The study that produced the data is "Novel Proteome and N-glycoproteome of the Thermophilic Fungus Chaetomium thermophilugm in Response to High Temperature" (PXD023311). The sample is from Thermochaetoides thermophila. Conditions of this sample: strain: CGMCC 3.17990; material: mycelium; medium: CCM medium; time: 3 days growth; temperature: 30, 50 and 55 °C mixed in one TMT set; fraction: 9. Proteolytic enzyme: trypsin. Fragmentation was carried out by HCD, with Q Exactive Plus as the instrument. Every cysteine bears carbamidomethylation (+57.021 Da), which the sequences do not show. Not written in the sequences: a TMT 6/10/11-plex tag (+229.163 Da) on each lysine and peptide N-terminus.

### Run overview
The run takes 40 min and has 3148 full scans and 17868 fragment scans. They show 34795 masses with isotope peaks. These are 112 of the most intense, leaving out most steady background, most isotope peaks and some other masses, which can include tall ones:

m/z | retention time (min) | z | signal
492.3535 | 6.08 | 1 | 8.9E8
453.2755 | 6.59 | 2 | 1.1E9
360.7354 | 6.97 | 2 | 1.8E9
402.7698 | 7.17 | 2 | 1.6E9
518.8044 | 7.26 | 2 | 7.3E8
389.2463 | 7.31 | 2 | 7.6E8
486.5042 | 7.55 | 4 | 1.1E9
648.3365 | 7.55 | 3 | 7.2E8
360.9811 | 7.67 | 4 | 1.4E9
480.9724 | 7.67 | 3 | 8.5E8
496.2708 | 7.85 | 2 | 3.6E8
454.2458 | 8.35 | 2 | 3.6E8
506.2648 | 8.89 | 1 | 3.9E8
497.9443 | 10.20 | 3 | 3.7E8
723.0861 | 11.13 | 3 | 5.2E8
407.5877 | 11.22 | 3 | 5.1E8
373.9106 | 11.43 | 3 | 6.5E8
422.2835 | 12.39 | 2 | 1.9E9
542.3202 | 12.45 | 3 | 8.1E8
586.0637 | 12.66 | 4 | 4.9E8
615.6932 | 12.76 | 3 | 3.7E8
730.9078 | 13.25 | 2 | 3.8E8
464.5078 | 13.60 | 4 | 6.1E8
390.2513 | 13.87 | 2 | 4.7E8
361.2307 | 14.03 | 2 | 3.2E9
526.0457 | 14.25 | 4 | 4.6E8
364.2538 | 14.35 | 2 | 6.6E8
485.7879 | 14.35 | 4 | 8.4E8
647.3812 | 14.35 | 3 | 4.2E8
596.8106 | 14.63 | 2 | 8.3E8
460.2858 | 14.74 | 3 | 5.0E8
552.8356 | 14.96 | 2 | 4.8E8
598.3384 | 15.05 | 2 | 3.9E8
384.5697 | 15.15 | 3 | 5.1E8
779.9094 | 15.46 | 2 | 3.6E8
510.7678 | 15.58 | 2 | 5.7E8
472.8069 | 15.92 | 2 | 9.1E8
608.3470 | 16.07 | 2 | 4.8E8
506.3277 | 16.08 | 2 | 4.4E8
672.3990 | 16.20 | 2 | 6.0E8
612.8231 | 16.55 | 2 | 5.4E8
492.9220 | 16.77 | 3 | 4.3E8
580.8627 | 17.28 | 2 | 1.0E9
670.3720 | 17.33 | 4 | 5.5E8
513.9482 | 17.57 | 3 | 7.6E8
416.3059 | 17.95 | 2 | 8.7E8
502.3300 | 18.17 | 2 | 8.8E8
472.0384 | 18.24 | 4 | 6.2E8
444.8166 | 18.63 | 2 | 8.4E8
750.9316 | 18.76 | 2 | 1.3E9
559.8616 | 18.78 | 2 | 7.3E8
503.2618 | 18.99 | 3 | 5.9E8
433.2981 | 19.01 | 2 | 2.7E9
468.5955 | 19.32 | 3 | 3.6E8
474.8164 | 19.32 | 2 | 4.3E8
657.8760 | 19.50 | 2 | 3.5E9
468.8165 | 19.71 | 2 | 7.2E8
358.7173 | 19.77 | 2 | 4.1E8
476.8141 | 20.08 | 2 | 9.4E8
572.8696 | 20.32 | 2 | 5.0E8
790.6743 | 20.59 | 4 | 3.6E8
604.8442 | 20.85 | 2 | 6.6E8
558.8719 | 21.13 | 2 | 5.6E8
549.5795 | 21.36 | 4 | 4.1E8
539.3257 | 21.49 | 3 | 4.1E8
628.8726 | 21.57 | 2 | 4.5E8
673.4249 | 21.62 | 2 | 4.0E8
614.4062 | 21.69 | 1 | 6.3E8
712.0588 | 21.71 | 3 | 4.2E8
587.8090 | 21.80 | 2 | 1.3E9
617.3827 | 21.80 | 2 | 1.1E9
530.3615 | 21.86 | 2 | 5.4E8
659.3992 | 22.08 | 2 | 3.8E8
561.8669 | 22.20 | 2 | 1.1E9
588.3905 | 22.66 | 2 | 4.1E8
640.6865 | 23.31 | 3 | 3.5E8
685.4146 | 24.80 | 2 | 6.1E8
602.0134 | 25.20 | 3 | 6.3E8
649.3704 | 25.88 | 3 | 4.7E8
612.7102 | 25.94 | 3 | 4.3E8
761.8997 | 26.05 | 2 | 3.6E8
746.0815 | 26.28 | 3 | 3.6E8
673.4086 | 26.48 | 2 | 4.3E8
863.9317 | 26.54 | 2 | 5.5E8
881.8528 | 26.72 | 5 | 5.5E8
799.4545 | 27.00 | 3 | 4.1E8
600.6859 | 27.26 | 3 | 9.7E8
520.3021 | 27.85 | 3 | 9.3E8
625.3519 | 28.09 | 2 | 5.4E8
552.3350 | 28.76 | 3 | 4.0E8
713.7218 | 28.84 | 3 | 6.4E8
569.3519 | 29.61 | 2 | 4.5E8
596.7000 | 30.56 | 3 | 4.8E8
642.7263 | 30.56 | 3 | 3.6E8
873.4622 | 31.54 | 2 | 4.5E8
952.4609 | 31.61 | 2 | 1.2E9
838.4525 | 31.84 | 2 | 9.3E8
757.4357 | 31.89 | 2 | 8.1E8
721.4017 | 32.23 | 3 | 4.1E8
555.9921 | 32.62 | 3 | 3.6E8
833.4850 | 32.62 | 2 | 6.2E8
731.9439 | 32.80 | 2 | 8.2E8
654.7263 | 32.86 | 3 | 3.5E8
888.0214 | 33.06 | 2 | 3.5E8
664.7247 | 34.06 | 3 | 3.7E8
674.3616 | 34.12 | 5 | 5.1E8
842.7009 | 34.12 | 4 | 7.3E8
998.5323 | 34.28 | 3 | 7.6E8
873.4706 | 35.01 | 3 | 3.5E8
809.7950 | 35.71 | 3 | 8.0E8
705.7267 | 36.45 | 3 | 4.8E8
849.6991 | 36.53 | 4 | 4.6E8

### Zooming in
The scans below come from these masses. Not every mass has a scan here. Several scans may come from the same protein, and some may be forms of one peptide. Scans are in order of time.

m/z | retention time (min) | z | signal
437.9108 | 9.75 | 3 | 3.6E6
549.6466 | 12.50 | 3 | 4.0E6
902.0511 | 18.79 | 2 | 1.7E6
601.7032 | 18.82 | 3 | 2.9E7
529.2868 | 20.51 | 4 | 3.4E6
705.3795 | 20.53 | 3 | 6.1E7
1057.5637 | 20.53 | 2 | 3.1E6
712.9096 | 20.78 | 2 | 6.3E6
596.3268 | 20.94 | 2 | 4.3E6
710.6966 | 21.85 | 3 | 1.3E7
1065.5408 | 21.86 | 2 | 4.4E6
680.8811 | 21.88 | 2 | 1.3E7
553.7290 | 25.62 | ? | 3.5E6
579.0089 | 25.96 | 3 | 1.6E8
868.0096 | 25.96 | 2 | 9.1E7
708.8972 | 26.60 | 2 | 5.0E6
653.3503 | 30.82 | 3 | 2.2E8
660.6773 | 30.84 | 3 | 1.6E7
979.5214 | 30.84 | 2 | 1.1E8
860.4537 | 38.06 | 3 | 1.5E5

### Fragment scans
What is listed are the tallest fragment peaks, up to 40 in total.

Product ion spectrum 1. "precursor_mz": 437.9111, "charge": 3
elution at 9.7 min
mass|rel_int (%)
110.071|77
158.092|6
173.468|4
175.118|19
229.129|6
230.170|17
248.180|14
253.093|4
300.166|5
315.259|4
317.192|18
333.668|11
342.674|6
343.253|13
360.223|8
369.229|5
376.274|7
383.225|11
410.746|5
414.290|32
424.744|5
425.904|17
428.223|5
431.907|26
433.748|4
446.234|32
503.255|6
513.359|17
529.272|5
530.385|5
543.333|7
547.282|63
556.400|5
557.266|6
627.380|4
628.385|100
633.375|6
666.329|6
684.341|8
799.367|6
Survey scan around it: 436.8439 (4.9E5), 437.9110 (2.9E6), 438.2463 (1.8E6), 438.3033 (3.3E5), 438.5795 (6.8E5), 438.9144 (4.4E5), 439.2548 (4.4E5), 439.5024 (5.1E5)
Candidate: LAVDHTEAAR (prob. 99%)
Protein: Helicase-like protein (CTHT_0029490, G0S861, Chaetomium thermophilum)
Peak labels:
175.118 y1
317.192 y3
446.234 y4
547.282 y5
684.341 y6
342.674 y6^2
799.367 y7
343.253 b1
414.290 b2
513.359 b3
628.385 b4
383.225 b5^2
433.748 b6^2
158.092 y1-NH3
229.129 y2-NH3
300.166 y3-NH3
428.223 y4-H2O
529.272 y5-H2O
666.329 y6-H2O
333.668 y6-H2O^2
424.744 b6-H2O^2
315.259 a1
431.907 precursor-H2O^3
253.093 int DH
110.071 immonium H
230.170 whole tag

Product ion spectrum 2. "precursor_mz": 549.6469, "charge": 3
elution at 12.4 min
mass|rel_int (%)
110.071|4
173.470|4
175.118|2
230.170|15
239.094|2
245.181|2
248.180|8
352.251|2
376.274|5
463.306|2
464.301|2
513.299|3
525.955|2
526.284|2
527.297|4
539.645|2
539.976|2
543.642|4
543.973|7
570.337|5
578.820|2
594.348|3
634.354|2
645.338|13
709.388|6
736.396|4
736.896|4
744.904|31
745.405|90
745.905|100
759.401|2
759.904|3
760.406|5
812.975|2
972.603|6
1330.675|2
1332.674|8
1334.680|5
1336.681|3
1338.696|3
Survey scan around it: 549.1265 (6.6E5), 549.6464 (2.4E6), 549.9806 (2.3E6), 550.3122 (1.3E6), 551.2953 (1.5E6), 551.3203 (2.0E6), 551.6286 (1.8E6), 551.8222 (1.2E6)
Candidate: unidentified

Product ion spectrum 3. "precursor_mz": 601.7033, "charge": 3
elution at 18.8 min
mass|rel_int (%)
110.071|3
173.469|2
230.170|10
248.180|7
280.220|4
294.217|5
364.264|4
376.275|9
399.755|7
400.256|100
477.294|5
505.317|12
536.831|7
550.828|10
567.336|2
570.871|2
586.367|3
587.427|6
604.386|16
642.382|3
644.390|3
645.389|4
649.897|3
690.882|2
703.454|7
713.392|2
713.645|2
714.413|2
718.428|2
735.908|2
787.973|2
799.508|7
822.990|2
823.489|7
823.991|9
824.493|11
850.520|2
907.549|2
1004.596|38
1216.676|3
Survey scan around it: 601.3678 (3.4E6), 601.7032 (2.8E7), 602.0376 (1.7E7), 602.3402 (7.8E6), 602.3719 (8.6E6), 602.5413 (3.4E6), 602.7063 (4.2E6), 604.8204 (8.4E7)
Candidate: KPDPGFVVEK (prob. 99%)
Protein: Large ribosomal subunit protein uL30m (CTHT_0015940, G0S245, Chaetomium thermophilum)
Peak labels:
376.275 y1
505.317 y2
604.386 y3
703.454 y4
850.520 y5
907.549 y6
1004.596 y7
1216.676 y9
587.427 b1
294.217 b1^2
799.508 b3
400.256 b3^2
477.294 b5^2
550.828 b6^2
649.897 b8^2
714.413 b9^2
230.170 whole tag

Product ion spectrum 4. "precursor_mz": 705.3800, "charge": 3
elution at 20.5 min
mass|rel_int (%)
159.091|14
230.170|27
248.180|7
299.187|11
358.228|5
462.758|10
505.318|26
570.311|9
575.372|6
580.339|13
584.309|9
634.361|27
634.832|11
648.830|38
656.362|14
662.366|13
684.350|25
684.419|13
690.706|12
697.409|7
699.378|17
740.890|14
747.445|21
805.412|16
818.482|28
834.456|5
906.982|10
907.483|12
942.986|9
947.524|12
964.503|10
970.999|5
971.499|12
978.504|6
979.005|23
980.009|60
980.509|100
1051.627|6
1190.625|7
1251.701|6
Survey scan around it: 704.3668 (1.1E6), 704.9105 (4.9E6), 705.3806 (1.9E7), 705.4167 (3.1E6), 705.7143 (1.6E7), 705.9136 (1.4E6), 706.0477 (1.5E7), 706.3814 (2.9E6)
Candidate: GGPRPTEGWEALEKE (prob. 99%)
Protein: Urease accessory protein ureG-like protein (CTHT_0002190, G0RZ97, Chaetomium thermophilum)
Peak labels:
505.318 y2
634.361 y3
747.445 y4
818.482 y5
947.524 y6
1190.625 y8
299.187 b4^2
462.758 b7^2
584.309 b9^2
648.830 b10^2
684.350 b11^2
740.890 b12^2
805.412 b13^2
580.339 b4-NH3
907.483 b7-NH3
964.503 b8-NH3
699.378 precursor-H2O^3
159.091 immonium W
230.170 whole tag

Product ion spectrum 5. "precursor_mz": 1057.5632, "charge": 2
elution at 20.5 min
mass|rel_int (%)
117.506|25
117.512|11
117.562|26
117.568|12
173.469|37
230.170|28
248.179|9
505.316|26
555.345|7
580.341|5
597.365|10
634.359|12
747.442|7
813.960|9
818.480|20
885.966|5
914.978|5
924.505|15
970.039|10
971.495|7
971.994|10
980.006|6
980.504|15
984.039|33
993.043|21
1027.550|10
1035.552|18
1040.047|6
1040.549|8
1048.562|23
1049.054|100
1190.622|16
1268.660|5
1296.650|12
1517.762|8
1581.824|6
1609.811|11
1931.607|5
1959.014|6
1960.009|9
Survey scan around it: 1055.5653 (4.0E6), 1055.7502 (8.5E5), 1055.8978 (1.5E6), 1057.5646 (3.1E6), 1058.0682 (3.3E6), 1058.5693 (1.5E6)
The same neutral mass as scan 4, in a different charge state and at about the same time. Shared peaks include scan 4's y2, y3, y4, y5 and y8.
Candidate: GGPRPTEGWEALEKE (prob. 99%)
Protein: Urease accessory protein ureG-like protein (CTHT_0002190, G0RZ97, Chaetomium thermophilum)
Peak labels:
505.316 y2
634.359 y3
747.442 y4
818.480 y5
1190.622 y8
1517.762 y11
885.966 y13^2
597.365 b4
924.505 b7
1296.650 b10
1609.811 b13
984.039 b14^2
580.341 b4-NH3
1268.660 a10
1581.824 a13
1048.562 precursor-H2O^2
1049.054 precursor-NH3^2
230.170 whole tag

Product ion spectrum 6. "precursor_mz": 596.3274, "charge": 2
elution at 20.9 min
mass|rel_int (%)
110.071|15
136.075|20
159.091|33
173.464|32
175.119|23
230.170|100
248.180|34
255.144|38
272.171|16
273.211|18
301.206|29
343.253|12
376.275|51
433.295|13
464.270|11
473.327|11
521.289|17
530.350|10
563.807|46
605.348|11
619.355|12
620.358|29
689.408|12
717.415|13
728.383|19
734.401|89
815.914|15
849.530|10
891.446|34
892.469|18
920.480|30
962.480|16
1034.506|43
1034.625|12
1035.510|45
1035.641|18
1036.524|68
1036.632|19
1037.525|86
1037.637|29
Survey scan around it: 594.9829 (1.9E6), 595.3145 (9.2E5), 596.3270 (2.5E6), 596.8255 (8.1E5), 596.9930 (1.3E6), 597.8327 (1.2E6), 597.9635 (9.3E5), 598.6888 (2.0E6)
Candidate: AYGVNWPR (prob. 99%)
Protein: Uncharacterized protein (CTHT_0034280, G0S659, Chaetomium thermophilum)
Peak labels:
175.119 y1
272.171 y2
728.383 y6
891.446 y7
301.206 b1
464.270 b2
521.289 b3
620.358 b4
734.401 b5
920.480 b6
255.144 y2-NH3
273.211 a1
136.075 immonium Y
159.091 immonium W
230.170 whole tag

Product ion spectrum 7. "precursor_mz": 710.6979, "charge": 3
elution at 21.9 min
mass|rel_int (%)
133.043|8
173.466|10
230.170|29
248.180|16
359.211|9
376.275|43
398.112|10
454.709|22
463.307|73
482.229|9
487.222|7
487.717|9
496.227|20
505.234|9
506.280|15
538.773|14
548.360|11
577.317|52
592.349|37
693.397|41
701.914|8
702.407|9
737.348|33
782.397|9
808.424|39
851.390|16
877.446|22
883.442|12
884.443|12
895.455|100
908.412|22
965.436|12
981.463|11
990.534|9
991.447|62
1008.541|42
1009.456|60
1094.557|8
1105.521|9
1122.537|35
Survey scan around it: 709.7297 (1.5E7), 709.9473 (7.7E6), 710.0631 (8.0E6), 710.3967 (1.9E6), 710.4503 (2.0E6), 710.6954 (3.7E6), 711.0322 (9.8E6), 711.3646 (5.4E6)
Candidate: EFACNGTIISDTESK (prob. 99%)
Protein: SUI1 domain-containing protein (CTHT_0011990, G0S115, Chaetomium thermophilum)
Peak labels:
376.275 y1
463.307 y2
592.349 y3
693.397 y4
808.424 y5
895.455 y6
1008.541 y7
359.211 b1
506.280 b2
577.317 b3
737.348 b4
851.390 b5
908.412 b6
1009.456 b7
1122.537 b8
877.446 y6-H2O
990.534 y7-H2O
991.447 b7-H2O
1105.521 b8-NH3
981.463 a7
133.043 immonium C(cam)
230.170 whole tag

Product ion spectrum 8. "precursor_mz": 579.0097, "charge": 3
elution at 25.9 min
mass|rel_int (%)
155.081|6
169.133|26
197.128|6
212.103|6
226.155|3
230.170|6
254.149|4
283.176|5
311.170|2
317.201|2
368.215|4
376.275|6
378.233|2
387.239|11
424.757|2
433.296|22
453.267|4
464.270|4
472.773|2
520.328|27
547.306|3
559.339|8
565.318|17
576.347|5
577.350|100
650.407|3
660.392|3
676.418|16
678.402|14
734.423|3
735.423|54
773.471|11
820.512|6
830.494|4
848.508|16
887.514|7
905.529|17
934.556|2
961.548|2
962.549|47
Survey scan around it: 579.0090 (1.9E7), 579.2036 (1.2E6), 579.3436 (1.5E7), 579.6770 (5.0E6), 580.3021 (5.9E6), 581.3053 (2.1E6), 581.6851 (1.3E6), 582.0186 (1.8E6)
Candidate: SFTIGIGGPVGSGK (prob. 99%)
Protein: Urease accessory protein ureG-like protein (CTHT_0002190, G0RZ97, Chaetomium thermophilum)
Peak labels:
376.275 y1
433.296 y2
520.328 y3
577.350 y4
676.418 y5
773.471 y6
387.239 y6^2
830.494 y7
887.514 y8
317.201 b1
464.270 b2
565.318 b3
678.402 b4
735.423 b5
848.508 b6
905.529 b7
962.549 b8
559.339 y4-H2O
378.233 y6-H2O^2
547.306 b3-H2O
660.392 b4-H2O
650.407 a4
820.512 a6
934.556 a8
155.081 int GP
169.133 int PV-CO
197.128 int PV
212.103 int GGP
254.149 int GPV
311.170 int GGPV
230.170 whole tag

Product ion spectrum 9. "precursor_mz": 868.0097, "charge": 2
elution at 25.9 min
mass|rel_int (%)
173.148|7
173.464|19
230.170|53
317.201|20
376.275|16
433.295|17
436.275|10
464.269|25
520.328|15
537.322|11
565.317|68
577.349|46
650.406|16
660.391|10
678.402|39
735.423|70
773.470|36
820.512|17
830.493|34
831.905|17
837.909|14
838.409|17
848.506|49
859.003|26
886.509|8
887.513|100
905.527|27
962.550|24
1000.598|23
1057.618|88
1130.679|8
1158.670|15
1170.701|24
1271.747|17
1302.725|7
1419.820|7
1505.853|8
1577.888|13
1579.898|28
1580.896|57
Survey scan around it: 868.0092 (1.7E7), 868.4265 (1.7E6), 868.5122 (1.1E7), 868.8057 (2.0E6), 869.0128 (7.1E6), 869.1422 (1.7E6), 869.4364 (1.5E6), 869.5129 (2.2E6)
Same neutral mass as scan 8, in a different charge state and at about the same time. Shared peaks include scan 8's b8, y1, y2, y3, y4, y6, y7 and y8.
Candidate: SFTIGIGGPVGSGK (prob. 99%)
Protein: Urease accessory protein ureG-like protein (CTHT_0002190, G0RZ97, Chaetomium thermophilum)
Peak labels:
376.275 y1
433.295 y2
520.328 y3
577.349 y4
773.470 y6
830.493 y7
887.513 y8
1000.598 y9
1057.618 y10
1170.701 y11
1271.747 y12
317.201 b1
464.269 b2
565.317 b3
678.402 b4
735.423 b5
848.506 b6
905.527 b7
962.550 b8
1158.670 b10
1302.725 b12
660.391 b4-H2O
436.275 a2
537.322 a3
650.406 a4
820.512 a6
1130.679 a10
859.003 precursor-H2O^2
230.170 whole tag

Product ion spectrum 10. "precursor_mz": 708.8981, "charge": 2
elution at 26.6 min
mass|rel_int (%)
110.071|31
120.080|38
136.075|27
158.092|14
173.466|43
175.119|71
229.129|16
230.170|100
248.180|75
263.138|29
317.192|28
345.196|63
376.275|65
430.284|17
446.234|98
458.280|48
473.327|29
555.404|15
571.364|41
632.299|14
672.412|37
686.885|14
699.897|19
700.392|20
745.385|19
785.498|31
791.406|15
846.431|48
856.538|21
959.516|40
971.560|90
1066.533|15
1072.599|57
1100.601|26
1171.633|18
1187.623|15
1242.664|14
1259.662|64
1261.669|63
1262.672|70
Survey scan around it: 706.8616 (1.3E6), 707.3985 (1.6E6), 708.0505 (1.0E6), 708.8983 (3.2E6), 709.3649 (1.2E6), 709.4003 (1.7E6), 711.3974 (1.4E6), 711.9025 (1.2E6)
Candidate: DIITLADEAAR (prob. 99%)
Protein: Ataxin-10 homolog (CTHT_0044090, G0S905, Chaetomium thermophilum)
Peak labels:
175.119 y1
317.192 y3
446.234 y4
632.299 y6
745.385 y7
846.431 y8
959.516 y9
1072.599 y10
345.196 b1
458.280 b2
571.364 b3
672.412 b4
785.498 b5
856.538 b6
971.560 b7
1100.601 b8
1171.633 b9
1242.664 b10
158.092 y1-NH3
229.129 y2-NH3
430.284 a2
699.897 precursor-H2O^2
700.392 precursor-NH3^2
230.170 whole tag

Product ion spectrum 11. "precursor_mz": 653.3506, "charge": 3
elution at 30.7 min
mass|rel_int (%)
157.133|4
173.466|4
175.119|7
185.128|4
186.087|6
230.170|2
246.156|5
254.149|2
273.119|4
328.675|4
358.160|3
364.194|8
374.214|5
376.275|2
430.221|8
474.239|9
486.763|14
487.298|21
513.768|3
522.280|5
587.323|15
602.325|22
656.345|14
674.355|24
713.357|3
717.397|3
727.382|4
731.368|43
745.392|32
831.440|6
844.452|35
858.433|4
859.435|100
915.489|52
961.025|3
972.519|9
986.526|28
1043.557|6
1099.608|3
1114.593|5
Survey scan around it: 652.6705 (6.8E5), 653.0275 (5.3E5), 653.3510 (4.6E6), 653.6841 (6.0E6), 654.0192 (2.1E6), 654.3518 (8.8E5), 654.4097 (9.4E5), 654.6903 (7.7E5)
Candidate: EDISANLAALEDLQAR (prob. 99%)
Protein: Urease accessory protein ureG-like protein (CTHT_0002190, G0RZ97, Chaetomium thermophilum)
Peak labels:
175.119 y1
246.156 y2
374.214 y3
487.298 y4
602.325 y5
731.368 y6
844.452 y7
915.489 y8
986.526 y9
1099.608 y10
474.239 b2
587.323 b3
674.355 b4
745.392 b5
859.435 b6
972.519 b7
1043.557 b8
1114.593 b9
713.357 y6-H2O
656.345 b4-H2O
727.382 b5-H2O
717.397 a5
831.440 a6
157.133 int LA-CO
185.128 int LA
186.087 int AN
273.119 int SAN
358.160 int LED
230.170 whole tag

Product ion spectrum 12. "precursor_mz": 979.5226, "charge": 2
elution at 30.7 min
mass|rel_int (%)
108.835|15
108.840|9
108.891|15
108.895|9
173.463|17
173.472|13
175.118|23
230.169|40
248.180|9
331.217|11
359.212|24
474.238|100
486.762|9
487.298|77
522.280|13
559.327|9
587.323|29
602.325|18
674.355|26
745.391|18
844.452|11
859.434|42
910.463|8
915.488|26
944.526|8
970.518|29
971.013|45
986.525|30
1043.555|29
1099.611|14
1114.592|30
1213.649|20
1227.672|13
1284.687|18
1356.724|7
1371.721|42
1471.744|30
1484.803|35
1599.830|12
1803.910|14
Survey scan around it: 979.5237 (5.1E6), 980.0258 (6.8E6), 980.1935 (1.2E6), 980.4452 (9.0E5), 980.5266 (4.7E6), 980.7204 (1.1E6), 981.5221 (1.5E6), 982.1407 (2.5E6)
Same neutral mass as scan 11, at another charge and at about the same time. Shared peaks include that scan's b9, y1, y4, y5, y7, y8, y9 and y10.
Candidate: EDISANLAALEDLQAR (prob. 99%)
Protein: Urease accessory protein ureG-like protein (CTHT_0002190, G0RZ97, Chaetomium thermophilum)
Peak labels:
175.118 y1
487.298 y4
602.325 y5
844.452 y7
915.488 y8
986.525 y9
1099.611 y10
1213.649 y11
1284.687 y12
1371.721 y13
1484.803 y14
1599.830 y15
359.212 b1
474.238 b2
587.323 b3
674.355 b4
745.391 b5
859.434 b6
1043.555 b8
1114.592 b9
1227.672 b10
1356.724 b11
1471.744 b12
331.217 a1
559.327 a3
970.518 precursor-H2O^2
971.013 precursor-NH3^2
230.169 whole tag

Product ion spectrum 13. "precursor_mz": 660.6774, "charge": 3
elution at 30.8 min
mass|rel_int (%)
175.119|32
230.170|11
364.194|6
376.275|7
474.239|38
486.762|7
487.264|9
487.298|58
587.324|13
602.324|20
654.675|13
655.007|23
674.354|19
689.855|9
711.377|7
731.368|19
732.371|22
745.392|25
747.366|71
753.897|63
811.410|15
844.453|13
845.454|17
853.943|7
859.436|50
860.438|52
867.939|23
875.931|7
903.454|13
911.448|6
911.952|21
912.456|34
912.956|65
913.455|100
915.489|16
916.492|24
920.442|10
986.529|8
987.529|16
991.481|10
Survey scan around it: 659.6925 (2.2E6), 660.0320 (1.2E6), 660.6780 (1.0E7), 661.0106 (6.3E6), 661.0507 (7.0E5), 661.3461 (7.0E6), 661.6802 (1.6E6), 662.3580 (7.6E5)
Candidate: not identified

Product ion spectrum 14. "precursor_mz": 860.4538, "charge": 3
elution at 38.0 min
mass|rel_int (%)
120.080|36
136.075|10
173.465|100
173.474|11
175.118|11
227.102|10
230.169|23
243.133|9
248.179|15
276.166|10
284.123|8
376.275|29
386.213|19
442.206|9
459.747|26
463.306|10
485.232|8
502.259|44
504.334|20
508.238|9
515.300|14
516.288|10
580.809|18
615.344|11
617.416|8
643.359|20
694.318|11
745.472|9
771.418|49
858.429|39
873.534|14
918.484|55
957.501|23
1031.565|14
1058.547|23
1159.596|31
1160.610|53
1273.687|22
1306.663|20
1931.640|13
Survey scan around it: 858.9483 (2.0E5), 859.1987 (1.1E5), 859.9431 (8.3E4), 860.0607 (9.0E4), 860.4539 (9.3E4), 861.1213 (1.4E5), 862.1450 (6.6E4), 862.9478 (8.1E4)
Candidate: DGIQQFLELFTTVNELPETR (prob. 99%)
Protein: Ataxin-10 homolog (CTHT_0044090, G0S905, Chaetomium thermophilum)
Peak labels:
175.118 y1
276.166 y2
502.259 y4
615.344 y5
858.429 y7
957.501 y8
1058.547 y9
1159.596 y10
1306.663 y11
515.300 b3
643.359 b4
771.418 b5
918.484 b6
1031.565 b7
1160.610 b8
1273.687 b9
485.232 y4-NH3
227.102 int PE
243.133 int LE
120.080 immonium F
230.169 whole tag

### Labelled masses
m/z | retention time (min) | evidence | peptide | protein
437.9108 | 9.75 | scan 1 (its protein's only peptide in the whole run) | LAVDHTEAAR | Helicase-like protein (G0S861) (rests on one peptide)
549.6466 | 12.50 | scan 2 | unassigned | -
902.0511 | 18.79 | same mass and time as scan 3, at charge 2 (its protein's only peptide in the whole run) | KPDPGFVVEK | Large ribosomal subunit protein uL30m (G0S245) (rests on one peptide)
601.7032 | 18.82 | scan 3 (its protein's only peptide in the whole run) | KPDPGFVVEK | Large ribosomal subunit protein uL30m (G0S245) (rests on one peptide)
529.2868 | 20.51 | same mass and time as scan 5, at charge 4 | GGPRPTEGWEALEKE | Urease accessory protein ureG-like protein (G0RZ97)
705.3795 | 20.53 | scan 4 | GGPRPTEGWEALEKE | Urease accessory protein ureG-like protein (G0RZ97)
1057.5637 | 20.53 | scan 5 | GGPRPTEGWEALEKE | Urease accessory protein ureG-like protein (G0RZ97)
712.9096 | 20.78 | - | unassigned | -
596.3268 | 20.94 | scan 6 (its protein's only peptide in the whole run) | AYGVNWPR | Uncharacterized protein (G0S659) (rests on one peptide)
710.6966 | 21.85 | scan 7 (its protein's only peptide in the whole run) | EFACNGTIISDTESK | SUI1 domain-containing protein (G0S115) (rests on one peptide)
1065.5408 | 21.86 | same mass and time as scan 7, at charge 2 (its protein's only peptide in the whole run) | EFACNGTIISDTESK | SUI1 domain-containing protein (G0S115) (rests on one peptide)
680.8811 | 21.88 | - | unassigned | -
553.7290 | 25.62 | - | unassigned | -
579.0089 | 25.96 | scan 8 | SFTIGIGGPVGSGK | Urease accessory protein ureG-like protein (G0RZ97)
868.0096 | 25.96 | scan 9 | SFTIGIGGPVGSGK | Urease accessory protein ureG-like protein (G0RZ97)
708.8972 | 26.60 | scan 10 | DIITLADEAAR | Ataxin-10 homolog (G0S905)
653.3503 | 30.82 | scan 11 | EDISANLAALEDLQAR | Urease accessory protein ureG-like protein (G0RZ97)
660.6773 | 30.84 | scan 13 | unassigned | -
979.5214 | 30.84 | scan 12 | EDISANLAALEDLQAR | Urease accessory protein ureG-like protein (G0RZ97)
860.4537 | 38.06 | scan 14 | DGIQQFLELFTTVNELPETR | Ataxin-10 homolog (G0S905)

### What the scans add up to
- Scans 4, 5, 8, 9, 11 and 12: 3 peptides of Urease accessory protein ureG-like protein (CTHT_0002190, G0RZ97, Chaetomium thermophilum). These scans cover residues 49-62, 121-136 and 255-269 of its 269 residues.
- Scans 10 and 14: 2 peptides of Ataxin-10 homolog (CTHT_0044090, G0S905, Chaetomium thermophilum). These scans cover residues 686-705 and 959-969 of its 988 residues.